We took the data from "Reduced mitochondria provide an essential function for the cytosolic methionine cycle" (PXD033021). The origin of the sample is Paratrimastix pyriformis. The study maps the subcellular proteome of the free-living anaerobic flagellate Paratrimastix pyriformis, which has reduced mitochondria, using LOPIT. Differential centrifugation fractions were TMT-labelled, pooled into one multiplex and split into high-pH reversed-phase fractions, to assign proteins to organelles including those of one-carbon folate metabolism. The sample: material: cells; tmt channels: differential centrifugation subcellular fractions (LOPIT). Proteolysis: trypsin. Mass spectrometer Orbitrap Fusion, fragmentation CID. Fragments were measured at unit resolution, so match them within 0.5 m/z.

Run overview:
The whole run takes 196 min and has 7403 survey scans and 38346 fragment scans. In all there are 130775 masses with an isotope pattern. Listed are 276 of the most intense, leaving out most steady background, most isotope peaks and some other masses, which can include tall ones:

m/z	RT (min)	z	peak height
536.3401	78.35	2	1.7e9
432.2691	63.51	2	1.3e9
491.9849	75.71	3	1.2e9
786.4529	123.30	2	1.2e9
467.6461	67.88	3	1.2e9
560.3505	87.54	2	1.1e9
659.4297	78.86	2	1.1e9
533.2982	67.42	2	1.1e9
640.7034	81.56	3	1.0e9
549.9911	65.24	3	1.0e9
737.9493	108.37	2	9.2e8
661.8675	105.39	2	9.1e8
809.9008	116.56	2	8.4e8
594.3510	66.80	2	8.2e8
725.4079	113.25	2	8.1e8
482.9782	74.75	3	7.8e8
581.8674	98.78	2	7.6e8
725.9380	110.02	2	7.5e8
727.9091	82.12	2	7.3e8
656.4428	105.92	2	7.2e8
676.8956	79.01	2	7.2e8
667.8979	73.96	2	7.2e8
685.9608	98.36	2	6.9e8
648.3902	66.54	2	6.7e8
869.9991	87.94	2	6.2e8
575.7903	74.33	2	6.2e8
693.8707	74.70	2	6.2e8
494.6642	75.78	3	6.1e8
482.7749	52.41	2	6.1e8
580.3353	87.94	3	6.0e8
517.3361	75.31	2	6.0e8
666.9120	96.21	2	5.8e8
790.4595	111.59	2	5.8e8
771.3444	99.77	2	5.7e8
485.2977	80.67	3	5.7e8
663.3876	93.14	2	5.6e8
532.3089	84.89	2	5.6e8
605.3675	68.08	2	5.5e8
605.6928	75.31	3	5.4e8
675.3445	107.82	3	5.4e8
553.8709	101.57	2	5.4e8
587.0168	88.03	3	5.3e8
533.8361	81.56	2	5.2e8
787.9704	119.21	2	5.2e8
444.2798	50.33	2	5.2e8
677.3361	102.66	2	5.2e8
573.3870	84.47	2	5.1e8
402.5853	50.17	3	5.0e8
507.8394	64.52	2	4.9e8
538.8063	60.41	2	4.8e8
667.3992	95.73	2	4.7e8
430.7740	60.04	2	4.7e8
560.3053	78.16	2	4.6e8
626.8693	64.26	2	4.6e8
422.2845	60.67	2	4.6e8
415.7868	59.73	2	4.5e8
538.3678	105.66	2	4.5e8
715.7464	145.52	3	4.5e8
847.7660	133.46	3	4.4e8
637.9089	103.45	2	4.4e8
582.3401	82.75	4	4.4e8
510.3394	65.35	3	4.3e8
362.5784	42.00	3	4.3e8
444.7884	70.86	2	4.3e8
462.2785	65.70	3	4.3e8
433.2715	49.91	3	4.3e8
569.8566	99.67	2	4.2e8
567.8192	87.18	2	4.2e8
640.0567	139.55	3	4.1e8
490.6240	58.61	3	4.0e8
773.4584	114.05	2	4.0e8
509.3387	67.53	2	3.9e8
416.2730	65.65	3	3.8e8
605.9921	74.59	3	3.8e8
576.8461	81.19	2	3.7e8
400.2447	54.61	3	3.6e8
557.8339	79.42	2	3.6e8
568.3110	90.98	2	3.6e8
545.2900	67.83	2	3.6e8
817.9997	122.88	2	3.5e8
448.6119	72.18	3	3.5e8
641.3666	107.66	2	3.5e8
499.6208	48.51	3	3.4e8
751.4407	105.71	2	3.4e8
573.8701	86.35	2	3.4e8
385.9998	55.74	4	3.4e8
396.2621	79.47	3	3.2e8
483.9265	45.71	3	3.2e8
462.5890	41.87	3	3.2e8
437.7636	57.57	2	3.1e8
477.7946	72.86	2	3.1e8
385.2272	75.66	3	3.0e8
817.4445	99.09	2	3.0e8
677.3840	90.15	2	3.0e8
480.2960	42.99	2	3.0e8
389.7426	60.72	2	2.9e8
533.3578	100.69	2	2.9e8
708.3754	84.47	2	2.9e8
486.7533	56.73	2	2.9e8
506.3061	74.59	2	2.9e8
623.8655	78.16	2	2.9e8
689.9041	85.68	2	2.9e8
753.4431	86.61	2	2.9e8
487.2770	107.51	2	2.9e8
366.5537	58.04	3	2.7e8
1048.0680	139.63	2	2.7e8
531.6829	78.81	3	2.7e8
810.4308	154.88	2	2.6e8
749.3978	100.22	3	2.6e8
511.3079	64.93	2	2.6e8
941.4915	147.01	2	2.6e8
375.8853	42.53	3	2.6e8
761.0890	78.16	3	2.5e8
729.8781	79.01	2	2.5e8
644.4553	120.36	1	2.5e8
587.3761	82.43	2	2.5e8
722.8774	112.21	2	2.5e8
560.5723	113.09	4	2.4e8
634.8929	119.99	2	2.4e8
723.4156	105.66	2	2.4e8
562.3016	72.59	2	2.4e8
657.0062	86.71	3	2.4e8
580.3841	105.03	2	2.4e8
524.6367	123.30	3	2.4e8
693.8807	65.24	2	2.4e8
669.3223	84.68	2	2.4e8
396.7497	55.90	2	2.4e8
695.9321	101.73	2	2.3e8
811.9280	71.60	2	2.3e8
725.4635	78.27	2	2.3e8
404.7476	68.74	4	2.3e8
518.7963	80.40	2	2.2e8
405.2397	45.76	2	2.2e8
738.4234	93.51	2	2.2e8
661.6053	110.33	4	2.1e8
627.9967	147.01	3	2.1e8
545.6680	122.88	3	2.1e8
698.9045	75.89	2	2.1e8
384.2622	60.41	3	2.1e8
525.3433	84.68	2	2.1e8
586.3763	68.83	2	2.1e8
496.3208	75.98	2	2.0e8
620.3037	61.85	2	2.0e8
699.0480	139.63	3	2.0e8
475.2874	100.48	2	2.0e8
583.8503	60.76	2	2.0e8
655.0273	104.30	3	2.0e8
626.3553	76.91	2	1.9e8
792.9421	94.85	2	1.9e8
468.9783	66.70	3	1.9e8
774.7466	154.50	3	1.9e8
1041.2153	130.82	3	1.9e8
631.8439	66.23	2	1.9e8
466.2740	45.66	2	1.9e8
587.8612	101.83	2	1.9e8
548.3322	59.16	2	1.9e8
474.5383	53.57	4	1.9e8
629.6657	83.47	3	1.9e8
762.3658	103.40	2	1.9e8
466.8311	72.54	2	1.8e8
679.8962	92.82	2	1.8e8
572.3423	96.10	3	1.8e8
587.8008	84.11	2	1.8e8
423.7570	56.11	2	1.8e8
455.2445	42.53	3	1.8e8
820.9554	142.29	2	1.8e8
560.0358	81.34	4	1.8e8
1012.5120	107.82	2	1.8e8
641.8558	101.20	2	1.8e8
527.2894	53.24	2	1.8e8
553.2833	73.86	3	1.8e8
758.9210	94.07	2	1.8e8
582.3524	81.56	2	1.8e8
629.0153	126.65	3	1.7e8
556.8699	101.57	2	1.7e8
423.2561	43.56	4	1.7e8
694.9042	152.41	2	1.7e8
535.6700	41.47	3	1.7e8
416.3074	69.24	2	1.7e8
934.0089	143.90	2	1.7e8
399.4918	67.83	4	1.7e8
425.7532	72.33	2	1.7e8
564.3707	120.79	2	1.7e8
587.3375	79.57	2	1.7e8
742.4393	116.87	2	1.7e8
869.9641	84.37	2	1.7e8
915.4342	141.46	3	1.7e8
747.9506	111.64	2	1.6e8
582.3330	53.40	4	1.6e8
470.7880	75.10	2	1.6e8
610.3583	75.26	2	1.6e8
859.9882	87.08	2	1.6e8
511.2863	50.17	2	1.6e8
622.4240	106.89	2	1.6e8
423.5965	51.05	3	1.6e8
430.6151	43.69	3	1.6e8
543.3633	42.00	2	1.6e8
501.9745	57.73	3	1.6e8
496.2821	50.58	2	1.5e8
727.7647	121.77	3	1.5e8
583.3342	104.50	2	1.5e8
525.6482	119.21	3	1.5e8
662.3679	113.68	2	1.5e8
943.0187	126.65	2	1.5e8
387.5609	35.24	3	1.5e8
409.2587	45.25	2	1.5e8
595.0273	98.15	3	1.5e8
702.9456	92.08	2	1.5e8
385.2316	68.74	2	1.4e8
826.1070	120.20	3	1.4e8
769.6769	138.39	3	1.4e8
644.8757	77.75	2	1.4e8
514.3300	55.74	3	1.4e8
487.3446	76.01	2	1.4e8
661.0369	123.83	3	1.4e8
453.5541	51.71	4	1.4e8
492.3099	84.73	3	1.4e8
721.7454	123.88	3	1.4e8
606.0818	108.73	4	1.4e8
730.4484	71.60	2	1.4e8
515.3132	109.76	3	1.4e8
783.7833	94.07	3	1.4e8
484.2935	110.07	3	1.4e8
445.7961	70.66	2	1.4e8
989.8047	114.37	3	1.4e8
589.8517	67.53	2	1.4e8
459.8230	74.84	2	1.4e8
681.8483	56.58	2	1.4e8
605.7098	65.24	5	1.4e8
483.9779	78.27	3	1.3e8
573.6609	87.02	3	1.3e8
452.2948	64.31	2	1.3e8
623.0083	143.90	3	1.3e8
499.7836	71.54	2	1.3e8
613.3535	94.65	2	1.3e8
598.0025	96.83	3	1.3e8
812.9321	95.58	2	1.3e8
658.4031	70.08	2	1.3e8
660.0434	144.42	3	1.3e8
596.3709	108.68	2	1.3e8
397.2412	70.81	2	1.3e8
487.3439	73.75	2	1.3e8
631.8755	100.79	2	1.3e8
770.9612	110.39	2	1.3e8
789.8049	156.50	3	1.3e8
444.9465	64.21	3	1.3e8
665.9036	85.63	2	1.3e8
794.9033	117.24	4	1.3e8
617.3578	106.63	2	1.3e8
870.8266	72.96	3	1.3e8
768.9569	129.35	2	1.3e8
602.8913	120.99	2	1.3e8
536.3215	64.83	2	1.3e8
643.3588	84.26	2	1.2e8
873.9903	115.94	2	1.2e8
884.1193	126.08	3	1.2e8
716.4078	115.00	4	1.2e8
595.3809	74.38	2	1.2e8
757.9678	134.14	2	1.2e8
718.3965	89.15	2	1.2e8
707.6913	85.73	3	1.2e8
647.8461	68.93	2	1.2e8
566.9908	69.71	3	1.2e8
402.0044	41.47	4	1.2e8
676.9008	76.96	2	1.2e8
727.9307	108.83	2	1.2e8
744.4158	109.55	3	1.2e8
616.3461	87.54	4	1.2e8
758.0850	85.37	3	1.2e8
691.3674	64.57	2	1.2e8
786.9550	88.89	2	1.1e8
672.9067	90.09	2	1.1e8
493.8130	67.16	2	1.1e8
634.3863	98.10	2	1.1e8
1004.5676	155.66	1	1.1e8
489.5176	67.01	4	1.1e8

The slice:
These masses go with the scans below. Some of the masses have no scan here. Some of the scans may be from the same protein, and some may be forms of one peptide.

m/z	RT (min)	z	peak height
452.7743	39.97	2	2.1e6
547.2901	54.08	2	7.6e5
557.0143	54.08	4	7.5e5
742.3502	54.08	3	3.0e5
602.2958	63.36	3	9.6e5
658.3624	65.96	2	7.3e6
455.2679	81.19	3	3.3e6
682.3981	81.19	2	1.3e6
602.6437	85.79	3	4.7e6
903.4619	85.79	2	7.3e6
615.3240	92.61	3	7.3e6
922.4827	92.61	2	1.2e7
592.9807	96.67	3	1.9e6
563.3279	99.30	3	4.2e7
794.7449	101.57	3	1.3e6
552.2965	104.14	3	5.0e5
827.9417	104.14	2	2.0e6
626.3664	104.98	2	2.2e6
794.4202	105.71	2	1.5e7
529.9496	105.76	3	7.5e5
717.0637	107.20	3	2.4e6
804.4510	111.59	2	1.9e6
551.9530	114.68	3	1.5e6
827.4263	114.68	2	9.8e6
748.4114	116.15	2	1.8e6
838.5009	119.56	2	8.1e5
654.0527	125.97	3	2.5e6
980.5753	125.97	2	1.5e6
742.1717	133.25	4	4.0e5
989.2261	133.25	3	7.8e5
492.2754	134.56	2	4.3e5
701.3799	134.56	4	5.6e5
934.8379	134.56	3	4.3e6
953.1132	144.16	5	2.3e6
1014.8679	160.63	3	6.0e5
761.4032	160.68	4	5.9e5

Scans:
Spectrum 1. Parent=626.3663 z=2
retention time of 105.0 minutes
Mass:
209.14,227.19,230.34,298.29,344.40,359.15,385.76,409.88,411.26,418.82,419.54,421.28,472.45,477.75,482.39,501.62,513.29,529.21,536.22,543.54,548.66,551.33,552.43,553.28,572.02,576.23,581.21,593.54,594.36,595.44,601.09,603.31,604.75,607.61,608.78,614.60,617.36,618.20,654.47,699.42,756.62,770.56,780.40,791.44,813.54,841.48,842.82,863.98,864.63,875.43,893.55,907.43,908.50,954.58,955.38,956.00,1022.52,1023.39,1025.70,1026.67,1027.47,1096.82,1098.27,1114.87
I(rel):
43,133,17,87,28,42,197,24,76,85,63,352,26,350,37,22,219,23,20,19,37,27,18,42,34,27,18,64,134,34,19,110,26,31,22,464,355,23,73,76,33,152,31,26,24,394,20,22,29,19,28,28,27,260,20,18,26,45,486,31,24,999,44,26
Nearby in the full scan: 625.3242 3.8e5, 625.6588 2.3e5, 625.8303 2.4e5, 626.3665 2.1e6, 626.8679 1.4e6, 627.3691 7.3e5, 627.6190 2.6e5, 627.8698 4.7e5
Labelled peaks: {"227.19": "y2 +AH", "298.29": "y3 +A", "411.26": "y4 +L", "482.39": "y5 +A", "553.28": "y6 +A", "780.40": "y9 +GGL", "893.55": "y10 +I", "359.15": "b1 +(tmt)-E", "472.45": "b2 +I", "529.21": "b3 +G", "699.42": "b5 +GL", "770.56": "b6 +A", "841.48": "b7 +A", "954.58": "b8 +L", "1025.70": "b9 +A", "1096.82": "b10 +A", "209.14": "y2-H2O", "813.54": "a7", "617.36": "precursor-H2O 2+", "955.38": "b8 M+1", "1026.67": "b9 M+1"}
Peptide candidates:
1. (tmt)-EIGGLAALAAH | 99%

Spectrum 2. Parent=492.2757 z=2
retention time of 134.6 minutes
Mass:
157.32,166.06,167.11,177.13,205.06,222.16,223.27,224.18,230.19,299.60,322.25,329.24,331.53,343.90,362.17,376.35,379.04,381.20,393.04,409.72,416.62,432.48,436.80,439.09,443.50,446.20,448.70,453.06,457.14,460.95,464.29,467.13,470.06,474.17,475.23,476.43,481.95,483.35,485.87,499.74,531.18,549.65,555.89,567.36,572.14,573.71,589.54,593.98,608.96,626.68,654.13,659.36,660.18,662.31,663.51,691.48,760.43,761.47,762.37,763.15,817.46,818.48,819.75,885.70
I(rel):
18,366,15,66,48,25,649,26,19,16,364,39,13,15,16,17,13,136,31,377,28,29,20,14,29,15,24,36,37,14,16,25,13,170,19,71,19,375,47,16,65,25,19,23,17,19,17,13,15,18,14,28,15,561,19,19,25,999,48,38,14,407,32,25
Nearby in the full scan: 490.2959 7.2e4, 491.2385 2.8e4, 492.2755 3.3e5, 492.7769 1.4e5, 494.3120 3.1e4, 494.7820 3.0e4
Labelled peaks: {"166.06": "y1 +F", "223.27": "y2 +G", "322.25": "y3 +V", "531.18": "b3 +(tmt)-TSL", "662.31": "b4 +M", "761.47": "b5 +V", "818.48": "b6 +G", "205.06": "y2-H2O", "483.35": "precursor-H2O 2+", "663.51": "b4 M+1", "762.37": "b5 M+1"}
Peptide candidates:
1. (tmt)-TSLMVGF | 95%

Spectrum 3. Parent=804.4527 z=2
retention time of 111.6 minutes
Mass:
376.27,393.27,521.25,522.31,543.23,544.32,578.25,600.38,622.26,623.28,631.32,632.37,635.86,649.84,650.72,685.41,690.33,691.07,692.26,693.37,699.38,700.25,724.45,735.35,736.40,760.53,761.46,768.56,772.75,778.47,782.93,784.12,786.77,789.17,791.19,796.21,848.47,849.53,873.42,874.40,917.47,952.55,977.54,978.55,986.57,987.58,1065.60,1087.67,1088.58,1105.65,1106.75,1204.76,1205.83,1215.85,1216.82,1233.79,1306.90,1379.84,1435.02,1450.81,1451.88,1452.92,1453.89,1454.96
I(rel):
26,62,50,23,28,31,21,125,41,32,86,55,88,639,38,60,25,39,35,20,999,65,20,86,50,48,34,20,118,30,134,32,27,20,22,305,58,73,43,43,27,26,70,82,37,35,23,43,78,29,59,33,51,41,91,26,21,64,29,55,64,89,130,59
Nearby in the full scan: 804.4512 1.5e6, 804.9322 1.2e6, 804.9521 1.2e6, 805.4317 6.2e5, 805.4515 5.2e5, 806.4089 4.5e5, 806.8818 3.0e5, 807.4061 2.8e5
Labelled peaks: {"631.32": "y5", "873.42": "y7 +LE", "986.57": "y8 +L", "544.32": "y9 2+ +T", "393.27": "b1 +(tmt)-Y", "521.25": "b2 +Q", "622.26": "b3 +T", "735.35": "b4 +L", "848.47": "b5 +L", "977.54": "b6 +E", "1105.65": "b7 +Q", "1204.76": "b8 +V", "1088.58": "b7-NH3", "522.31": "b2 M+1", "736.40": "b4 M+1"}
Peptide candidates:
1. (tmt)-YQTLLEQVTQR | 99%

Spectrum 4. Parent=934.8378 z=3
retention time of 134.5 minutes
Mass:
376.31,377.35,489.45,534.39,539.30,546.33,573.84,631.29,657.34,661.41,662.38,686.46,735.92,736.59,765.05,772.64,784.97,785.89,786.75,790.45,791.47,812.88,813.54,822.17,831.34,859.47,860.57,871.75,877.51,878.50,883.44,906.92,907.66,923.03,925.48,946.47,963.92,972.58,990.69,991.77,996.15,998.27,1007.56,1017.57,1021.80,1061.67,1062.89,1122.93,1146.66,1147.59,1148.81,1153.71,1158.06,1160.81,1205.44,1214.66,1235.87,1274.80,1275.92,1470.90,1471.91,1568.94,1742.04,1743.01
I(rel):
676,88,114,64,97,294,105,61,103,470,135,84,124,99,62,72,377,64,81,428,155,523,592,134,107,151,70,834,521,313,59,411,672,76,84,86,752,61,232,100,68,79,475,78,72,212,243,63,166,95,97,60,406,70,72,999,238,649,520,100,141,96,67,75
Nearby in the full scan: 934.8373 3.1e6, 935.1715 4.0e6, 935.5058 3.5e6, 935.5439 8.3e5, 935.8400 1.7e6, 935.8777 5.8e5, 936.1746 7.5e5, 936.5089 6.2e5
Labelled peaks: {"376.31": "y1 +K(tmt)", "489.45": "y2 +L", "546.33": "y3 +G", "661.41": "y4 +D", "790.45": "y5 +E", "877.51": "y6 +S", "990.69": "y7 +L", "1061.67": "y8 +A", "1160.81": "y9 +V", "765.05": "y13 2+", "631.29": "b3 +(tmt)-C(cam)QL", "831.34": "b5 +SL", "946.47": "b6 +D", "1017.57": "b7 +A", "1146.66": "b8 +E", "573.84": "b8 2+", "1274.80": "b9 +Q", "686.46": "b10 2+ +P", "1470.90": "b11 +V", "735.92": "b11 2+", "786.75": "b12 2+ +T", "822.17": "b13 2+ +A", "1742.04": "b14 +V", "871.75": "b14 2+", "906.92": "b15 2+ +A", "963.92": "b16 2+ +L", "1158.06": "b20 2+", "859.47": "y6-H2O", "972.58": "y7-H2O", "812.88": "b13-H2O 2+", "998.27": "b17-H2O 2+", "1148.81": "b20-H2O 2+", "377.35": "y1 M+1", "662.38": "y4 M+1", "791.47": "y5 M+1", "878.50": "y6 M+1", "991.77": "y7 M+1", "1147.59": "b8 M+1", "1275.92": "b9 M+1", "1743.01": "b14 M+1"}
Peptide candidates:
1. (tmt)-C(cam)QLSLDAEQPVTAVALSEDGLK(tmt) | 99%

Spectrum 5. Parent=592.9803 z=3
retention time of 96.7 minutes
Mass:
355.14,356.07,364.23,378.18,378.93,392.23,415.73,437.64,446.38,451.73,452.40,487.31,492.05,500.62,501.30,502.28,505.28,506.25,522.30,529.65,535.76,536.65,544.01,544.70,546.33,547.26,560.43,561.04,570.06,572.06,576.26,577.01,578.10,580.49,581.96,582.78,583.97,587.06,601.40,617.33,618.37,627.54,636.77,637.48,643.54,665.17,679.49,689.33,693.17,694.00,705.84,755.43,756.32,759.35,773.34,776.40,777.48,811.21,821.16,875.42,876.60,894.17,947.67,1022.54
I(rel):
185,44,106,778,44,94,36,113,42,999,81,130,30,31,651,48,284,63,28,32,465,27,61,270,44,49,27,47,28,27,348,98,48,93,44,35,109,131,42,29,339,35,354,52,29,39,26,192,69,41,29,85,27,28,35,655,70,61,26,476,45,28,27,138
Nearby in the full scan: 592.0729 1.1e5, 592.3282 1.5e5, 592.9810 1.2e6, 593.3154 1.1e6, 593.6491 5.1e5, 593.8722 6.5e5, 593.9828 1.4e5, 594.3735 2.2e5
Labelled peaks: {"392.23": "y3 +C(cam)GR", "505.28": "y4 +I", "576.26": "y5 +A", "689.33": "y6 +L", "776.40": "y7 +S", "875.42": "y8 +V", "1022.54": "y9 +F", "580.49": "y10 2+ +H", "446.38": "b2 +(tmt)-DT", "547.26": "b3 +T", "618.37": "b4 +A", "755.43": "b5 +H", "378.18": "b5 2+", "451.73": "b6 2+ +F", "501.30": "b7 2+ +V", "544.70": "b8 2+ +S", "636.77": "b10 2+ +LA", "487.31": "y4-H2O", "535.76": "b8-H2O 2+", "587.06": "precursor-H2O 3+", "506.25": "y4 M+1", "756.32": "b5 M+1", "777.48": "y7 M+1", "876.60": "y8 M+1"}
Peptide candidates:
1. (tmt)-DTTAHFVSLAIC(cam)GR | 99%

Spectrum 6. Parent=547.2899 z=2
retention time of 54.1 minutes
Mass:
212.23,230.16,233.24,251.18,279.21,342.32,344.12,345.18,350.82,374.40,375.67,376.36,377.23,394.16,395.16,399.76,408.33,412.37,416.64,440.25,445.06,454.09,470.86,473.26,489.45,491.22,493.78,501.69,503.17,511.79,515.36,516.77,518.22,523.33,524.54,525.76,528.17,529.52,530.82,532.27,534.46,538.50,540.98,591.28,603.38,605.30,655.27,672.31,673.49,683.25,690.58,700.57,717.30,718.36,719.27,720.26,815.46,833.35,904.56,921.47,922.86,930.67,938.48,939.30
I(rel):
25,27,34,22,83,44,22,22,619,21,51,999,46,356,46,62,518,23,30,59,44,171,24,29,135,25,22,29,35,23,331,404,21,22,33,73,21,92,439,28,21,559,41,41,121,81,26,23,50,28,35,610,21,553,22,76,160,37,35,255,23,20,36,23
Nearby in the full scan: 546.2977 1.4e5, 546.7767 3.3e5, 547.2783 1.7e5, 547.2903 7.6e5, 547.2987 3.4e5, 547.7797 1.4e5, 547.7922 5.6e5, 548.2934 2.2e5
Labelled peaks: {"376.36": "y1 +K(tmt)", "489.45": "y2 +I", "603.38": "y3 +N", "700.57": "y4 +P", "350.82": "y4 2+", "815.46": "y5 +D", "408.33": "y5 2+", "930.67": "y6 +D", "279.21": "b2 +YD", "394.16": "b3 +D", "491.22": "b4 +P", "605.30": "b5 +N", "718.36": "b6 +I", "473.26": "b4-H2O", "251.18": "a2", "538.50": "precursor-H2O 2+", "377.23": "y1 M+1", "395.16": "b3 M+1", "719.27": "b6 M+1"}
Peptide candidates:
1. YDDPNIK(tmt) | 99%

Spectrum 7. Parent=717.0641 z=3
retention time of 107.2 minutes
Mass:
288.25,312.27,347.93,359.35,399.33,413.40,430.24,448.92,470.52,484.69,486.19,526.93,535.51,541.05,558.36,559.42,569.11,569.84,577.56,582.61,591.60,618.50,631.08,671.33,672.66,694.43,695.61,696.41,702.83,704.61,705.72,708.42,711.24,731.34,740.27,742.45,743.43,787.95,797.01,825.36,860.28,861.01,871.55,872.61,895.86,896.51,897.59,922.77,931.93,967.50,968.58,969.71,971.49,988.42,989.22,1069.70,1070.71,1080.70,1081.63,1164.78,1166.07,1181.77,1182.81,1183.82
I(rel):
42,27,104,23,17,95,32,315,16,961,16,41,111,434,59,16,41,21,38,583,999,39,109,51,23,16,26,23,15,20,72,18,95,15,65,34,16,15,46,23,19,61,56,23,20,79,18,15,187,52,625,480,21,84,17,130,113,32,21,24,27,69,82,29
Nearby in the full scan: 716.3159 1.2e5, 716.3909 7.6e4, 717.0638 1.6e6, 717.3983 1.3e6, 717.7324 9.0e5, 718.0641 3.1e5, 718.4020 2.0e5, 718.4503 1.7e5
Labelled peaks: {"288.25": "y2 +LR", "359.35": "y3 +A", "430.24": "y4 +A", "558.36": "y5 +Q", "671.33": "y6 +I", "742.45": "y7 +A", "871.55": "y8 +E", "968.58": "y9 +P", "1069.70": "y10 +T", "535.51": "y10 2+", "1182.81": "y11 +L", "312.27": "b3 2+ +(tmt)-HQQ", "694.43": "b4 +A", "347.93": "b4 2+", "825.36": "b5 +M", "413.40": "b5 2+", "896.51": "b6 +A", "448.92": "b6 2+", "967.50": "b7 +A", "1080.70": "b8 +L", "541.05": "b8 2+", "1181.77": "b9 +T", "591.60": "b9 2+", "931.93": "b16 2+", "988.42": "b17 2+ +L", "618.50": "y12-H2O 2+", "582.61": "b9-H2O 2+", "631.08": "b10-H2O 2+", "484.69": "y9 2+ or b7 2+", "711.24": "precursor-H2O 3+", "559.42": "y5 M+1", "743.43": "y7 M+1", "872.61": "y8 M+1", "897.59": "b6 M+1", "969.71": "y9 M+1", "1081.63": "b8 M+1", "1183.82": "y11 M+1"}
Peptide candidates:
1. (tmt)-HQQAMAALTPEAIQAALR | 99%

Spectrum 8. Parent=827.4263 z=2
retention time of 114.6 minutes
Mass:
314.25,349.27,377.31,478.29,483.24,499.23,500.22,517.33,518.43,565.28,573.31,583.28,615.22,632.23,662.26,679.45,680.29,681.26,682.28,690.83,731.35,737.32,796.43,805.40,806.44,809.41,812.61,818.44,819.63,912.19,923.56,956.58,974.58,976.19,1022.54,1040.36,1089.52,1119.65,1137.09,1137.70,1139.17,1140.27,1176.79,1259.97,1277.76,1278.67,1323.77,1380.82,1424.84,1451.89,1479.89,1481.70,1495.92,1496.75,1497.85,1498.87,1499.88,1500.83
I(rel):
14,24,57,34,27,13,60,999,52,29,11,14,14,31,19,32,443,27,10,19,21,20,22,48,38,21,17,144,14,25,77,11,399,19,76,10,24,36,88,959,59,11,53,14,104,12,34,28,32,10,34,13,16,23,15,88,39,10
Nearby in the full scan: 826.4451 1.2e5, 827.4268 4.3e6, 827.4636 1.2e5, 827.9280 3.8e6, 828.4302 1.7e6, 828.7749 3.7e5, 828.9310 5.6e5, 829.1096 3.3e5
Labelled peaks: {"517.33": "y4", "632.23": "y5 +D", "731.35": "y6 +V", "974.58": "y9 +GSV", "1089.52": "y10 +D", "1176.79": "y11 +S", "1277.76": "y12 +T", "377.31": "b1 +(tmt)-F", "478.29": "b2 +T", "565.28": "b3 +S", "680.29": "b4 +D", "923.56": "b7 +GSV", "1022.54": "b8 +V", "1137.70": "b9 +D", "1323.77": "b10 +W", "1380.82": "b11 +G", "1479.89": "b12 +V", "500.22": "y4-NH3", "1119.65": "b9-H2O", "349.27": "a1", "796.43": "a6", "818.44": "precursor-H2O 2+", "518.43": "y4 M+1", "681.26": "b4 M+1", "1278.67": "y12 M+1"}
Peptide candidates:
1. (tmt)-FTSDGSVVDWGVR | 99%

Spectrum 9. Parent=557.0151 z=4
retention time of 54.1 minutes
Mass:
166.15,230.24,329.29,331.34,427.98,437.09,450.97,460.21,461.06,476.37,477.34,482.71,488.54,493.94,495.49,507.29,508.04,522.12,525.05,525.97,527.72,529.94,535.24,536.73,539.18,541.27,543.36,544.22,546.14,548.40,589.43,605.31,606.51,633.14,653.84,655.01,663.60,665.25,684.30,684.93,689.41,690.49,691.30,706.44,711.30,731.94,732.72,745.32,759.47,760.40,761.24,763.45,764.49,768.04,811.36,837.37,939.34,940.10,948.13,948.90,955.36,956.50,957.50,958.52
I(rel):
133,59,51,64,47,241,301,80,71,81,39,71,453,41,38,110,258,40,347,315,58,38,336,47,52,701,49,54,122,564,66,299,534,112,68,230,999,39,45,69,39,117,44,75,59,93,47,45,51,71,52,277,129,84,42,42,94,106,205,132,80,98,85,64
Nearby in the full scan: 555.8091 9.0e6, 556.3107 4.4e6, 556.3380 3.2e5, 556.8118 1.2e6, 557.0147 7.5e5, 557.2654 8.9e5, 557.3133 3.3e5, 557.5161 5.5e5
Labelled peaks: {"331.34": "y2 +RR", "166.15": "y2 2+", "525.05": "y8 2+", "606.51": "y9 2+ +Y", "663.60": "y10 2+ +N", "731.94": "y11 2+ +H", "488.54": "y11 3+", "760.40": "y12 2+ +G", "507.29": "y12 3+", "541.27": "y13 3+ +T", "633.14": "y15 3+ +FE", "329.29": "b1 +(tmt)-V", "476.37": "b2 +F", "605.31": "b3 +E", "706.44": "b4 +T", "763.45": "b5 +G", "450.97": "b6 2+ +H", "508.04": "b7 2+ +N", "589.43": "b8 2+ +Y", "653.84": "b9 2+ +E", "768.04": "b11 2+ +NN", "948.13": "b14 2+ +MND", "543.36": "y4-NH3", "745.32": "b5-H2O", "764.49": "b5 M+1"}
Peptide candidates:
1. (tmt)-VFETGHNYENNMNDRR | 99%

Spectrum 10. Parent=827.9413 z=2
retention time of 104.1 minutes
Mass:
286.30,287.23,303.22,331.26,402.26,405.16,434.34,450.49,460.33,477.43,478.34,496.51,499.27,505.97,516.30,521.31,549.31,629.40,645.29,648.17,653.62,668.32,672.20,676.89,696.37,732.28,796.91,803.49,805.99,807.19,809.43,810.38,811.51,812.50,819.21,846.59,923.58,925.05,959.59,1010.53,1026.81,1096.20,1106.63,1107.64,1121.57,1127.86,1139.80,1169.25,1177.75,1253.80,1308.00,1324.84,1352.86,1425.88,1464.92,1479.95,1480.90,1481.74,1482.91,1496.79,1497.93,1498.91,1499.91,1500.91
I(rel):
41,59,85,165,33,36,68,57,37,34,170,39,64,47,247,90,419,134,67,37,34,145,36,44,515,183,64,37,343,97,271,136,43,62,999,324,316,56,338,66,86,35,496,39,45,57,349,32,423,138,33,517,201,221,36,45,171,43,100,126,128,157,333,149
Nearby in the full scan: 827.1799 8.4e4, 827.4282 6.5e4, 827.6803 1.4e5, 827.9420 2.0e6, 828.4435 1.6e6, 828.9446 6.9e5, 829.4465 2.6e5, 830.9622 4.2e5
Labelled peaks: {"402.26": "y3 +VQR", "516.30": "y4 +N", "645.29": "y5 +E", "732.28": "y6 +S", "846.59": "y7 +N", "959.59": "y8 +L", "1106.63": "y9 +F", "1177.75": "y10 +A", "1324.84": "y11 +F", "331.26": "b1 +(tmt)-T", "478.34": "b2 +F", "549.31": "b3 +A", "696.37": "b4 +F", "809.43": "b5 +L", "923.58": "b6 +N", "1010.53": "b7 +S", "1139.80": "b8 +E", "1253.80": "b9 +N", "1352.86": "b10 +V", "1480.90": "b11 +Q", "286.30": "y2-NH3", "499.27": "y4-NH3", "460.33": "b2-H2O", "1121.57": "b8-H2O", "450.49": "a2", "521.31": "a3", "668.32": "a4", "303.22": "y2 or a1", "819.21": "precursor-H2O 2+", "810.38": "b5 M+1", "1107.64": "y9 M+1", "1481.74": "b11 M+1"}
Peptide candidates:
1. (tmt)-TFAFLNSENVQR | 99%

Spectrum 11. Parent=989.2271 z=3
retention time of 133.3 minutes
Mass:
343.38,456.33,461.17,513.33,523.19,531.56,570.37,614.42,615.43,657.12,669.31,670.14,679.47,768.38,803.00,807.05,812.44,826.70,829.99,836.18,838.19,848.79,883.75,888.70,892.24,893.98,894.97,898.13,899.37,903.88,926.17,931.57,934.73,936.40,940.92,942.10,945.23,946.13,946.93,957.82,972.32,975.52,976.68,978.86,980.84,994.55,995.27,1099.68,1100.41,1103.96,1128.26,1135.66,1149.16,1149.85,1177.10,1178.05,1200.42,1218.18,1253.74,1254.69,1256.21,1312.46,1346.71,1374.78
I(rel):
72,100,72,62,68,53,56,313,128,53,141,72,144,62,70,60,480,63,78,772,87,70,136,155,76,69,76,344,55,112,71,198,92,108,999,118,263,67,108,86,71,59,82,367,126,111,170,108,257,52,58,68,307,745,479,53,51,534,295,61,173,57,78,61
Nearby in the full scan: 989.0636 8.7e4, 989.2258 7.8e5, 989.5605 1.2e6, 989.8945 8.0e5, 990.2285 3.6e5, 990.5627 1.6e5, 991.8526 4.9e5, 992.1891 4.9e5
Labelled peaks: {"461.17": "y3 +WQQ", "669.31": "y5 +HA", "768.38": "y6 +V", "978.86": "y8 +PL", "946.93": "y16 2+", "1128.26": "y20 2+", "1177.10": "y21 2+ +P", "1312.46": "y24 2+ +LGT", "343.38": "b1 +(tmt)-L", "456.33": "b2 +L", "513.33": "b3 +G", "614.42": "b4 +T", "976.68": "b8", "679.47": "b11 2+ +PQR", "838.19": "b14 2+ +PGY", "945.23": "b16 2+ +LT", "994.55": "b17 2+ +V", "1099.68": "b19 2+ +PL", "1149.16": "b20 2+ +V", "1218.18": "b21 2+ +H", "812.44": "b21 3+", "836.18": "b22 3+ +A", "898.13": "b23 3+ +W", "940.92": "b24 3+ +Q", "936.40": "b16-H2O 2+ or b16-NH3 2+", "615.43": "b4 M+1", "670.14": "y5 M+1"}
Peptide candidates:
1. (tmt)-LLGTPPPAPQRPGYLTVPLVHAWQQ | 99%

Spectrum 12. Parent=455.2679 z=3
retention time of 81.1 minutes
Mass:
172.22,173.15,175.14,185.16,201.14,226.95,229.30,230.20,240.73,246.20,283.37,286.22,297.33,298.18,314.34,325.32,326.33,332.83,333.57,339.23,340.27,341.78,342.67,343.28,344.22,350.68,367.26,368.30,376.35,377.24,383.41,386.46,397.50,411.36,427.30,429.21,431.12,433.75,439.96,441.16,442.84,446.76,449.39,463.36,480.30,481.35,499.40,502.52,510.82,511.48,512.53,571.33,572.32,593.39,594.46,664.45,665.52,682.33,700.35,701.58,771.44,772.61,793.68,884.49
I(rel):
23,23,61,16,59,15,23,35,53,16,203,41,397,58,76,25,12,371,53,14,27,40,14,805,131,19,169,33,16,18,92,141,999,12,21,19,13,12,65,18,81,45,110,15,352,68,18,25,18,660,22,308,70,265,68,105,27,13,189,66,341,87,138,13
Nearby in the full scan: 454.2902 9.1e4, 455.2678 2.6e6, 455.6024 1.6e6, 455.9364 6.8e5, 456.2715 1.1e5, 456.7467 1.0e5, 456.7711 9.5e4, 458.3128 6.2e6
Labelled peaks: {"175.14": "y1 +R", "343.28": "y3 +PA", "172.22": "y3 2+", "571.33": "y5 +LD", "286.22": "y5 2+", "700.35": "y6 +E", "771.44": "y7 +A", "386.46": "y7 2+", "884.49": "y8 +L", "442.84": "y8 2+", "367.26": "b1 +(tmt)-H", "480.30": "b2 +I", "240.73": "b2 2+", "593.39": "b3 +L", "297.33": "b3 2+", "664.45": "b4 +A", "332.83": "b4 2+", "793.68": "b5 +E", "397.50": "b5 2+", "511.48": "b7 2+ +LD", "341.78": "y6-H2O 2+", "449.39": "precursor-H2O 3+", "368.30": "b1 M+1", "481.35": "b2 M+1", "572.32": "y5 M+1", "594.46": "b3 M+1", "665.52": "b4 M+1", "772.61": "y7 M+1"}
Peptide candidates:
1. (tmt)-HILAELDPAR | 99%

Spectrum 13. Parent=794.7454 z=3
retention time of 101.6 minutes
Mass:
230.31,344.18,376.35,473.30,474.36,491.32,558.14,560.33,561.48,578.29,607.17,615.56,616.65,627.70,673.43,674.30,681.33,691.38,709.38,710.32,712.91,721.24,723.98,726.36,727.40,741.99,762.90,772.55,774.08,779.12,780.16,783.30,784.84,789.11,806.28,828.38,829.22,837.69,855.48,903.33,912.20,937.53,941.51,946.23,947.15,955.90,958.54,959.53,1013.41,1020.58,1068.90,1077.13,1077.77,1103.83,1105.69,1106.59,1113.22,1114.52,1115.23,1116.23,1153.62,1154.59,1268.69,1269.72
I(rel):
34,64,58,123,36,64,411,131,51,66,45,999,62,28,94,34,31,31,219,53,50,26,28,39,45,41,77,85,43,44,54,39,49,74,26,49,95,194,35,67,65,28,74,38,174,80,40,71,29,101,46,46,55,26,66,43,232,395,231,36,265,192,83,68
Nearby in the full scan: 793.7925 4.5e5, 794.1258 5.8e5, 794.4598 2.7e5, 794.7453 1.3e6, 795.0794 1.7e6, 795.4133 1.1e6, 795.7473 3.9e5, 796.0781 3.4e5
Labelled peaks: {"376.35": "y1 +K(tmt)", "473.30": "y2 +P", "560.33": "y3 +S", "673.43": "y4 +I", "772.55": "y5 +V", "958.54": "y7 +GE", "1114.52": "y8 +R", "558.14": "y8 2+", "615.56": "y9 2+ +D", "837.69": "y13 2+", "344.18": "b1 +(tmt)-N", "491.32": "b2 +F", "578.29": "b3 +S", "709.38": "b4 +M", "1153.62": "b8", "1268.69": "b9 +D", "712.91": "b10 2+ +R", "855.48": "b13 2+ +GEV", "955.90": "b15 2+ +IS", "941.51": "y7-NH3", "691.38": "b4-H2O", "681.33": "a4", "561.48": "y3 M+1", "674.30": "y4 M+1", "710.32": "b4 M+1", "1154.59": "b8 M+1", "1269.72": "b9 M+1"}
Peptide candidates:
1. (tmt)-NFSMPMTDDRGEVISPK(tmt) | 99%

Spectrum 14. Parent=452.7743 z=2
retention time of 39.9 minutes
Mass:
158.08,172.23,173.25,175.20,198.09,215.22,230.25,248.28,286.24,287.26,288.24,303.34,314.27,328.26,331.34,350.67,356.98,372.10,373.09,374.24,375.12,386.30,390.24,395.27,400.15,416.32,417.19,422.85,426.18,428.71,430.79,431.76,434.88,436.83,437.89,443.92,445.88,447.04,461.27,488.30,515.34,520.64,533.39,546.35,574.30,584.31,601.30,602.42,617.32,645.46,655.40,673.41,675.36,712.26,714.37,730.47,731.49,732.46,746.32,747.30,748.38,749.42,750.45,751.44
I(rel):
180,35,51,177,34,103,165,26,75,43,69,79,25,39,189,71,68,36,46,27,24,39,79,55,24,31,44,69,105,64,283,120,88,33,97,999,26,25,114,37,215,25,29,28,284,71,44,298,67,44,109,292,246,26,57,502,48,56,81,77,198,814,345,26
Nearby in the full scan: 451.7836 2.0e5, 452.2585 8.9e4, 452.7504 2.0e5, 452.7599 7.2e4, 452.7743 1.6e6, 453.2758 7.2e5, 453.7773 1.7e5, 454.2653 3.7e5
Labelled peaks: {"175.20": "y1 +R", "390.24": "y4 +SAG", "461.27": "y5 +A", "574.30": "y6 +L", "331.34": "b1 +(tmt)-T", "515.34": "b3 +LA", "602.42": "b4 +S", "673.41": "b5 +A", "730.47": "b6 +G", "158.08": "y1-NH3", "215.22": "y2-NH3", "286.24": "y3-NH3", "584.31": "b4-H2O", "655.40": "b5-H2O", "416.32": "a2", "645.46": "a5", "443.92": "precursor-H2O 2+", "731.49": "b6 M+1"}
Peptide candidates:
1. (tmt)-TLASAGR | 99%

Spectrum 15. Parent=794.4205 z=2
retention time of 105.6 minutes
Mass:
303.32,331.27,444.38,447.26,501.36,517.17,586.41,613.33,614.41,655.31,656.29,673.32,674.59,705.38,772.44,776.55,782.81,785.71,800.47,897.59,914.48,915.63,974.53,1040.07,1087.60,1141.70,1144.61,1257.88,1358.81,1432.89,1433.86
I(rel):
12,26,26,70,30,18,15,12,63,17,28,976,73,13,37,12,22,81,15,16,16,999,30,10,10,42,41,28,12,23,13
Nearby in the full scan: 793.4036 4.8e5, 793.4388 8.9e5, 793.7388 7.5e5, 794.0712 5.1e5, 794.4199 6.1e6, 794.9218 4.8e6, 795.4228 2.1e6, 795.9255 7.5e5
Labelled peaks: {"447.26": "y4", "673.32": "y6 +PE", "974.53": "y8 +WD", "1144.61": "y10 +GL", "1257.88": "y11 +I", "331.27": "b1 +(tmt)-T", "444.38": "b2 +I", "501.36": "b3 +G", "614.41": "b4 +L", "915.63": "b6 +WD", "1141.70": "b8 +PE", "656.29": "y6-NH3", "897.59": "b6-H2O", "303.32": "a1", "772.44": "a5", "785.71": "precursor-H2O 2+"}
Peptide candidates:
1. (tmt)-TIGLWDPETGNR | 99%

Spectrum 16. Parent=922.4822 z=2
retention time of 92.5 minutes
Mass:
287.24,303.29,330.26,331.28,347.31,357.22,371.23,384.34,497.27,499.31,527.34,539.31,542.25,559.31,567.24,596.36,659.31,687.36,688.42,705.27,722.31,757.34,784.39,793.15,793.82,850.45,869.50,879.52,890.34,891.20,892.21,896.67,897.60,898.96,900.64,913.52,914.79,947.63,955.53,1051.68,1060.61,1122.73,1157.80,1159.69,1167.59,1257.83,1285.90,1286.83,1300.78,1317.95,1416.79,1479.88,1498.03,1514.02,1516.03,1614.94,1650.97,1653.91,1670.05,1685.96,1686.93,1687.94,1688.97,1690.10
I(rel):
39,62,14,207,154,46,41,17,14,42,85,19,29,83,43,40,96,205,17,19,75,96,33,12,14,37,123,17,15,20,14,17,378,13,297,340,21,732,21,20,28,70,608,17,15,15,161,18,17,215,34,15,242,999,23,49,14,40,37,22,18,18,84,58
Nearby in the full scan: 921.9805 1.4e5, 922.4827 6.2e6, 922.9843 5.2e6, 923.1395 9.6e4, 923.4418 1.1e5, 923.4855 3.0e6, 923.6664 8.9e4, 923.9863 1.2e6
Labelled peaks: {"347.31": "y3 +TAR", "559.31": "y5 +PD", "722.31": "y6 +Y", "850.45": "y8 +GA", "947.63": "y9 +P", "1060.61": "y10 +I", "1157.80": "y11 +P", "1317.95": "y12 +C(cam)", "1416.79": "y13 +V", "1514.02": "y14 +P", "757.34": "y14 2+", "331.28": "b1 +(tmt)-T", "527.34": "b3 +PV", "687.36": "b4 +C(cam)", "784.39": "b5 +P", "897.60": "b6 +I", "1051.68": "b8 +PG", "1122.73": "b9 +A", "1285.90": "b10 +Y", "1498.03": "b12 +PD", "1670.05": "b14 +TA", "542.25": "y5-NH3", "303.29": "a1", "499.31": "a3", "869.50": "a6", "659.31": "y12 2+ or a4", "913.52": "precursor-H2O 2+", "688.42": "b4 M+1", "1286.83": "b10 M+1"}
Peptide candidates:
1. (tmt)-TPVC(cam)PIPGAYPDTAR | 99%

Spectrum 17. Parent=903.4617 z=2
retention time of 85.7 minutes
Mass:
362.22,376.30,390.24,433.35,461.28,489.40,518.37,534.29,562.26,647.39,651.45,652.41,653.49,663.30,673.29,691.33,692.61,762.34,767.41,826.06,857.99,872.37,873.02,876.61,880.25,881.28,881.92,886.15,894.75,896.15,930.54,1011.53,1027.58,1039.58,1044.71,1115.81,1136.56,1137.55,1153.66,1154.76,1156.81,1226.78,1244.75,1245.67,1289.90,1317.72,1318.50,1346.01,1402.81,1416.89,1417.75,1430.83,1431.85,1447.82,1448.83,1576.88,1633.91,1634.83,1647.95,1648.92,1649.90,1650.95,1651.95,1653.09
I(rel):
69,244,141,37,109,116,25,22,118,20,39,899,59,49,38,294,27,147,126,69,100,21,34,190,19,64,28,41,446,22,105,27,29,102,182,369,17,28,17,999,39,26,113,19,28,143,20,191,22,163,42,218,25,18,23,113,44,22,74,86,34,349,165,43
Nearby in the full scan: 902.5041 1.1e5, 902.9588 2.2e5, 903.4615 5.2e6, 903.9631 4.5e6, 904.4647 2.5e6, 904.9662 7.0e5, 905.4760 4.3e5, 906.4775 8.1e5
Labelled peaks: {"376.30": "y1 +K(tmt)", "489.40": "y2 +L", "652.41": "y3 +Y", "767.41": "y4 +D", "930.54": "y5 +Y", "1044.71": "y6 +N", "1115.81": "y7 +A", "1244.75": "y8 +E", "1346.01": "y9 +T", "1416.89": "y10 +A", "390.24": "b1 +(tmt)-C(cam)", "461.28": "b2 +A", "562.26": "b3 +T", "691.33": "b4 +E", "762.34": "b5 +A", "876.61": "b6 +N", "1039.58": "b7 +Y", "1154.76": "b8 +D", "1317.72": "b9 +Y", "1430.83": "b10 +L", "1027.58": "y6-NH3", "1226.78": "y8-H2O", "1136.56": "b8-H2O", "1137.55": "b8-NH3", "362.22": "a1", "433.35": "a2", "534.29": "a3", "663.30": "a4", "1011.53": "a7", "1402.81": "a10", "894.75": "precursor-H2O 2+", "653.49": "y3 M+1", "1245.67": "y8 M+1", "1417.75": "y10 M+1", "1431.85": "b10 M+1"}
Peptide candidates:
1. (tmt)-C(cam)ATEANYDYLK(tmt) | 99%

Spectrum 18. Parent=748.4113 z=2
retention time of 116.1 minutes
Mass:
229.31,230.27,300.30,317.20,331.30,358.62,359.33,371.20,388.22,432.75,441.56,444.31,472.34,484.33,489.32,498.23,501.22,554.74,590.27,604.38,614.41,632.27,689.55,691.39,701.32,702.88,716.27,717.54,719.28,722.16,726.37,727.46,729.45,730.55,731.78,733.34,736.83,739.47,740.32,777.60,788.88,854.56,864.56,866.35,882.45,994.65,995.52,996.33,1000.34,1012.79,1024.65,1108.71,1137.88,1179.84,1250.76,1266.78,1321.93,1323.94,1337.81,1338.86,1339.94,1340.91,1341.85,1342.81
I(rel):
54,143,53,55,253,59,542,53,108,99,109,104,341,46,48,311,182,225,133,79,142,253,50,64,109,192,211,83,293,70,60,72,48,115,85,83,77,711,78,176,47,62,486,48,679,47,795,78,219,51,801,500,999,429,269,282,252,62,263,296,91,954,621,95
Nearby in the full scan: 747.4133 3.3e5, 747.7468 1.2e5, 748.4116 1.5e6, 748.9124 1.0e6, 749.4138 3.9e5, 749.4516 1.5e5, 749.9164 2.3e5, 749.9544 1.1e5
Labelled peaks: {"317.20": "y3 +AAR", "388.22": "y4 +A", "501.22": "y5 +L", "777.60": "y7 +YL", "864.56": "y8 +S", "432.75": "y8 2+", "1024.65": "y9 +C(cam)", "1137.88": "y10 +L", "359.33": "b1 +(tmt)-E", "472.34": "b2 +L", "632.27": "b3 +C(cam)", "719.28": "b4 +S", "882.45": "b5 +Y", "995.52": "b6 +L", "1108.71": "b7 +L", "1179.84": "b8 +A", "1250.76": "b9 +A", "1321.93": "b10 +A", "229.31": "y2-NH3", "300.30": "y3-NH3", "371.20": "y4-NH3", "484.33": "y5-NH3", "701.32": "b4-H2O", "331.30": "a1", "444.31": "a2", "604.38": "a3", "691.39": "a4", "854.56": "a5", "614.41": "y6 or b3-H2O", "739.47": "precursor-H2O 2+", "996.33": "b6 M+1"}
Peptide candidates:
1. (tmt)-ELC(cam)SYLLAAAR | 99%

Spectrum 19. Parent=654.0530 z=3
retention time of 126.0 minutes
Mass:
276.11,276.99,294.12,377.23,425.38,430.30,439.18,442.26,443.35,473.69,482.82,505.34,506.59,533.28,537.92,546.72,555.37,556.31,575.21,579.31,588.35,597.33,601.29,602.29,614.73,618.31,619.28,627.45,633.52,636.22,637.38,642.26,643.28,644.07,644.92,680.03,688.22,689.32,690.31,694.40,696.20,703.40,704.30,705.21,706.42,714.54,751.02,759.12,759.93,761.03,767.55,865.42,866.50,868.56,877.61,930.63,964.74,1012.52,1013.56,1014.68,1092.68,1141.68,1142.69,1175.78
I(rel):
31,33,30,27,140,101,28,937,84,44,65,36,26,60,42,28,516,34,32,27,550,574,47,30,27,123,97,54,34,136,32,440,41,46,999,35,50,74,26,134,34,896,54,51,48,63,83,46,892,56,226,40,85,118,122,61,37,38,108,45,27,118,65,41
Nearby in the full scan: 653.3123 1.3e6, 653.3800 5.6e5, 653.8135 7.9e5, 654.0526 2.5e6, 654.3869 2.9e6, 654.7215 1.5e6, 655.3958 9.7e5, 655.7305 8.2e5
Labelled peaks: {"442.26": "y4", "555.37": "y5 +L", "767.55": "y7 +LV", "868.56": "y8 +T", "627.45": "b4", "714.54": "b5 +S", "877.61": "b6 +Y", "1092.68": "b8 +SQ", "597.33": "b9 2+ +T", "703.40": "b11 2+ +LV", "759.93": "b12 2+ +L", "588.35": "b9-H2O 2+", "644.92": "b10-H2O 2+", "694.40": "b11-H2O 2+", "751.02": "b12-H2O 2+", "443.35": "y4 M+1", "556.31": "y5 M+1"}
Peptide candidates:
1. (tmt)-VANLSYSQTLVLPVAR | 99%

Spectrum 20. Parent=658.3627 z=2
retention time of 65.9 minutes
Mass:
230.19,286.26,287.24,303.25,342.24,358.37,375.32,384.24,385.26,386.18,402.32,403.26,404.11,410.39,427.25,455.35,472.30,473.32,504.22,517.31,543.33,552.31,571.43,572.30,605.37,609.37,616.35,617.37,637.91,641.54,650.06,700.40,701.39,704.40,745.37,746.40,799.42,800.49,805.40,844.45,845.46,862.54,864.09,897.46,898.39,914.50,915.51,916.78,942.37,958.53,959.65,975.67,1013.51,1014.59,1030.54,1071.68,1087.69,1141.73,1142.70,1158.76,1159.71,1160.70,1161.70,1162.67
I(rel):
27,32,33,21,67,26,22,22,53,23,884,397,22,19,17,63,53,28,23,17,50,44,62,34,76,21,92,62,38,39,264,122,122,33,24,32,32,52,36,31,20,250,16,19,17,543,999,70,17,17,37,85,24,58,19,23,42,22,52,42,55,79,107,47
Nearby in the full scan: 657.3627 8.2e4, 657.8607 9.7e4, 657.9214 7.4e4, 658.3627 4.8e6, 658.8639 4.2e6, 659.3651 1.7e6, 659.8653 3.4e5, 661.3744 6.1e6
Labelled peaks: {"303.25": "y3 +GAR", "402.32": "y4 +V", "517.31": "y5 +D", "616.35": "y6 +V", "745.37": "y7 +E", "844.45": "y8 +V", "958.53": "y9 +N", "287.24": "b1 +(tmt)-G", "358.37": "b2 +A", "472.30": "b3 +N", "571.43": "b4 +V", "700.40": "b5 +E", "799.42": "b6 +V", "914.50": "b7 +D", "1013.51": "b8 +V", "1141.73": "b10 +GA", "286.26": "y3-NH3", "384.24": "y4-H2O", "385.26": "y4-NH3", "455.35": "b3-NH3", "897.46": "b7-NH3", "543.33": "a4", "845.46": "y8 M+1"}
Peptide candidates:
1. (tmt)-GANVEVDVGAR | 99%

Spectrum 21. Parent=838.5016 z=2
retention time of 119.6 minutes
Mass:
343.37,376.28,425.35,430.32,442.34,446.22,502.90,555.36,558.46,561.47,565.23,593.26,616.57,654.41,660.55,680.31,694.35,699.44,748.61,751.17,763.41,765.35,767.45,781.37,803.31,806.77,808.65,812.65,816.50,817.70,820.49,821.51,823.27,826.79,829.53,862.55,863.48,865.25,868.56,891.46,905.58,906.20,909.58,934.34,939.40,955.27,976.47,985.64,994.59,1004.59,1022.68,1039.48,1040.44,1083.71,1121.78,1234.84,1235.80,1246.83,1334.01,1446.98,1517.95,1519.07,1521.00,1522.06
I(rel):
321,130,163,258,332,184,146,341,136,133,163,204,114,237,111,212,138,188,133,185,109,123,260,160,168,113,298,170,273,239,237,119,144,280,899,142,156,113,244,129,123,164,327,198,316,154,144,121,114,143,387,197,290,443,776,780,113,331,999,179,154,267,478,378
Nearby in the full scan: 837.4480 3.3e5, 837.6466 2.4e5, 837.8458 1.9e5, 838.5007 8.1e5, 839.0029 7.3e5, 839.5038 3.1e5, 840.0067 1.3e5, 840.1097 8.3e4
Compared with scan 19, this peptide measures about 284.15 Da lighter. Recurring here: that scan's y4, y5, y7 and y8. Shifted by that mass: scan 19's b4 to 343.37 (b1 here), b5 to 430.32 (b2 here), b6 to 593.26 (b3 here), b8 to 808.65 (b5 here).
Labelled peaks: {"442.34": "y4", "555.36": "y5 +L", "654.41": "y6 +V", "767.45": "y7 +L", "868.56": "y8 +T", "1083.71": "y10 +SQ", "1246.83": "y11 +Y", "1334.01": "y12 +S", "343.37": "b1 +(tmt)-L", "430.32": "b2 +S", "593.26": "b3 +Y", "680.31": "b4 +S", "808.65": "b5 +Q", "909.58": "b6 +T", "1022.68": "b7 +L", "1121.78": "b8 +V", "1234.84": "b9 +L", "425.35": "y4-NH3", "891.46": "b6-H2O", "1004.59": "b7-H2O", "829.53": "precursor-H2O 2+", "1235.80": "b9 M+1"}
Peptide candidates:
1. (tmt)-LSYSQTLVLPVAR | 99%

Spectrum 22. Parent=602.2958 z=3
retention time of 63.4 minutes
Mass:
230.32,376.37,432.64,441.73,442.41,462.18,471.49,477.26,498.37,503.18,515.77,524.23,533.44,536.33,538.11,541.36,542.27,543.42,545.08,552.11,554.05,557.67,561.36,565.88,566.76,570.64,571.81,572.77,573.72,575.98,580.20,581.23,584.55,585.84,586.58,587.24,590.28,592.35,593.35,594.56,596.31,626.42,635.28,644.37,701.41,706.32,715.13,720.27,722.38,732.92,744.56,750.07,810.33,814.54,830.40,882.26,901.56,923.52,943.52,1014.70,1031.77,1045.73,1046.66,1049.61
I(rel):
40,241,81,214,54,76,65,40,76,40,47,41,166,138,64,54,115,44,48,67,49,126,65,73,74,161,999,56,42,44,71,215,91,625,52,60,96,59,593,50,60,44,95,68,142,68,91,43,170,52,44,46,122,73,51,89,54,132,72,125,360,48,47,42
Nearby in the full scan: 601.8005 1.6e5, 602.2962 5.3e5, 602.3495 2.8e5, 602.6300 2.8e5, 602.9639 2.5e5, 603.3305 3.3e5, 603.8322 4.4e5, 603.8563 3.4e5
Labelled peaks: {"376.37": "y1 +K(tmt)", "536.33": "y2 +C(cam)", "593.35": "y3 +G", "722.38": "y4 +E", "441.73": "y5 2+ +C(cam)", "584.55": "y8 2+ +TAL", "581.23": "b5", "810.33": "b8 +GTA", "923.52": "b9 +L", "542.27": "b10 2+ +C(cam)", "635.28": "b12 2+ +EG", "715.13": "b13 2+ +C(cam)", "533.44": "b10-H2O 2+"}
Peptide candidates:
1. C(cam)HALVGTALC(cam)EGC(cam)K(tmt) | 99%

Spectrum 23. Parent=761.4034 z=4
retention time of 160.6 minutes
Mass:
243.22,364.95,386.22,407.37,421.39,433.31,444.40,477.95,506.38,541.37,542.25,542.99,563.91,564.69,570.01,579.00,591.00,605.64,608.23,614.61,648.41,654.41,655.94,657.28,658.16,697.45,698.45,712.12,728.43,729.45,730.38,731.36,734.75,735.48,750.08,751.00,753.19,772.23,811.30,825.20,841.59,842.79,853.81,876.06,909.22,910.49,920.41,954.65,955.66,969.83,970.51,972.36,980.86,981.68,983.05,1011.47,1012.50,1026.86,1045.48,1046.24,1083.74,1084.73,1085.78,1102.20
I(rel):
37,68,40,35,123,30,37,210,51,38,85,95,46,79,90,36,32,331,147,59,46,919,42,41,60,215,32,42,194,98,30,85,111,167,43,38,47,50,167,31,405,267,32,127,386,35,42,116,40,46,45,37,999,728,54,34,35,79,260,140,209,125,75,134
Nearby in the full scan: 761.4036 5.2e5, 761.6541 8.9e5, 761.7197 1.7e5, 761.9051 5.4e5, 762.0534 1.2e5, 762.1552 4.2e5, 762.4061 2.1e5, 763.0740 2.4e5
Labelled peaks: {"608.23": "y8 2+", "811.30": "y11 2+ +C(cam)FV", "980.86": "y14 2+ +PLE", "1045.48": "y15 2+ +E", "697.45": "y15 3+", "728.43": "b5", "841.59": "b6 +I", "421.39": "b6 2+", "954.65": "b7 +I", "477.95": "b7 2+", "1083.74": "b8 +E", "712.12": "b11 2+ +PLE", "654.41": "y14 3+ or b4-NH3", "729.45": "b5 M+1", "842.79": "b6 M+1", "955.66": "b7 M+1", "1084.73": "b8 M+1"}
Peptide candidates:
1. (tmt)-LAQEGIIEPLEC(cam)FVSNELEEHK(tmt) | 99%

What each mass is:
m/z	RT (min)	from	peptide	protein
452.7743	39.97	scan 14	(tmt)-TLASAGR	Pre-mRNA-splicing factor cwf17 (A0ABQ8UST0)
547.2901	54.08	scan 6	YDDPNIK(tmt)	Class I SAM-dependent methyltransferase (A0ABQ8UD19)
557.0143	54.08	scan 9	(tmt)-VFETGHNYENNMNDRR	HECT E3 ubiquitin ligase (A0ABQ8U8Q8)
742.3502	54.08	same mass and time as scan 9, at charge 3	(tmt)-VFETGHNYENNMNDRR	HECT E3 ubiquitin ligase (A0ABQ8U8Q8)
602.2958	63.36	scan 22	C(cam)HALVGTALC(cam)EGC(cam)K(tmt)	HECT E3 ubiquitin ligase (A0ABQ8U8Q8)
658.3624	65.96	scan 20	(tmt)-GANVEVDVGAR	Tryptophanyl-tRNA synthetase (A0ABQ8UFU8)
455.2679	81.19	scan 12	(tmt)-HILAELDPAR	Tryptophanyl-tRNA synthetase (A0ABQ8UFU8)
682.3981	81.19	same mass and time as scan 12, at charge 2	(tmt)-HILAELDPAR	Tryptophanyl-tRNA synthetase (A0ABQ8UFU8)
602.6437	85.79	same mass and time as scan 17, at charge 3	(tmt)-C(cam)ATEANYDYLK(tmt)	HECT E3 ubiquitin ligase (A0ABQ8U8Q8)
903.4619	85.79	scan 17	(tmt)-C(cam)ATEANYDYLK(tmt)	HECT E3 ubiquitin ligase (A0ABQ8U8Q8)
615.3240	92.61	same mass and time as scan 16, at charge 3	(tmt)-TPVC(cam)PIPGAYPDTAR	HECT E3 ubiquitin ligase (A0ABQ8U8Q8)
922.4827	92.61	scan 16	(tmt)-TPVC(cam)PIPGAYPDTAR	HECT E3 ubiquitin ligase (A0ABQ8U8Q8)
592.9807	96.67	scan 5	(tmt)-DTTAHFVSLAIC(cam)GR	HECT E3 ubiquitin ligase (A0ABQ8U8Q8)
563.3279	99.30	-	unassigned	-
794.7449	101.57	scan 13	(tmt)-NFSMPMTDDRGEVISPK(tmt)	HECT E3 ubiquitin ligase (A0ABQ8U8Q8)
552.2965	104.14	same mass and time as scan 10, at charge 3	(tmt)-TFAFLNSENVQR	Tryptophanyl-tRNA synthetase (A0ABQ8UFU8)
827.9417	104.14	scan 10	(tmt)-TFAFLNSENVQR	Tryptophanyl-tRNA synthetase (A0ABQ8UFU8)
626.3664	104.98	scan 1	(tmt)-EIGGLAALAAH	HECT E3 ubiquitin ligase (A0ABQ8U8Q8)
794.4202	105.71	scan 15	(tmt)-TIGLWDPETGNR	Pre-mRNA-splicing factor cwf17 (A0ABQ8UST0)
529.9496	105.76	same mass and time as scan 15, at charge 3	(tmt)-TIGLWDPETGNR	Pre-mRNA-splicing factor cwf17 (A0ABQ8UST0)
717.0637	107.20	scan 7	(tmt)-HQQAMAALTPEAIQAALR	Tryptophanyl-tRNA synthetase (A0ABQ8UFU8)
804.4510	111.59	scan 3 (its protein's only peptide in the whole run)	(tmt)-YQTLLEQVTQR	Ap4A phosphorylase II (A0ABQ8URV1) (rests on one peptide)
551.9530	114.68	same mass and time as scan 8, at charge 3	(tmt)-FTSDGSVVDWGVR	HECT E3 ubiquitin ligase (A0ABQ8U8Q8)
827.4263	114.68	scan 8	(tmt)-FTSDGSVVDWGVR	HECT E3 ubiquitin ligase (A0ABQ8U8Q8)
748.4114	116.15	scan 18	(tmt)-ELC(cam)SYLLAAAR	HECT E3 ubiquitin ligase (A0ABQ8U8Q8)
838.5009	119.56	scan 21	(tmt)-LSYSQTLVLPVAR	HECT E3 ubiquitin ligase (A0ABQ8U8Q8)
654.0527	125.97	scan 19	(tmt)-VANLSYSQTLVLPVAR	HECT E3 ubiquitin ligase (A0ABQ8U8Q8)
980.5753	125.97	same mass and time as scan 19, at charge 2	(tmt)-VANLSYSQTLVLPVAR	HECT E3 ubiquitin ligase (A0ABQ8U8Q8)
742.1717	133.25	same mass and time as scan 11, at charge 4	(tmt)-LLGTPPPAPQRPGYLTVPLVHAWQQ	HECT E3 ubiquitin ligase (A0ABQ8U8Q8)
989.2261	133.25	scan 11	(tmt)-LLGTPPPAPQRPGYLTVPLVHAWQQ	HECT E3 ubiquitin ligase (A0ABQ8U8Q8)
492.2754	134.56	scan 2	(tmt)-TSLMVGF	HECT E3 ubiquitin ligase (A0ABQ8U8Q8)
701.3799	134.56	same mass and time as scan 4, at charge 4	(tmt)-C(cam)QLSLDAEQPVTAVALSEDGLK(tmt)	Pre-mRNA-splicing factor cwf17 (A0ABQ8UST0)
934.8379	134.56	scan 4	(tmt)-C(cam)QLSLDAEQPVTAVALSEDGLK(tmt)	Pre-mRNA-splicing factor cwf17 (A0ABQ8UST0)
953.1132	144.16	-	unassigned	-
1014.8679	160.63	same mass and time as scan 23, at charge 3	(tmt)-LAQEGIIEPLEC(cam)FVSNELEEHK(tmt)	Class I SAM-dependent methyltransferase (A0ABQ8UD19)
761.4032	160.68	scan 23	(tmt)-LAQEGIIEPLEC(cam)FVSNELEEHK(tmt)	Class I SAM-dependent methyltransferase (A0ABQ8UD19)

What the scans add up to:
- Scans 1, 2, 5, 8, 9, 11, 13, 16, 17, 18, 19, 21 and 22: 13 peptides of HECT E3 ubiquitin ligase (PAPYR_11101, A0ABQ8U8Q8). These scans cover residues 115-125, 193-207, 376-400, 691-697, 1224-1251, 1495-1510, 1561-1593, 1658-1670, 1687-1697 and 1710-1720 of its 3582 residues.
- Scans 4, 14 and 15: 3 peptides of Pre-mRNA-splicing factor cwf17 (PAPYR_1948, A0ABQ8UST0). These scans cover residues 62-68, 114-125 and 188-209 of its 360 residues.
- Scans 6 and 23: 2 peptides of Class I SAM-dependent methyltransferase (PAPYR_8574, A0ABQ8UD19). These scans cover residues 138-144 and 260-281 of its 295 residues.
- Scans 7, 10, 12 and 20: 4 peptides of Tryptophanyl-tRNA synthetase (PAPYR_6245, A0ABQ8UFU8). These scans cover residues 100-121, 271-281 and 336-353 of its 364 residues.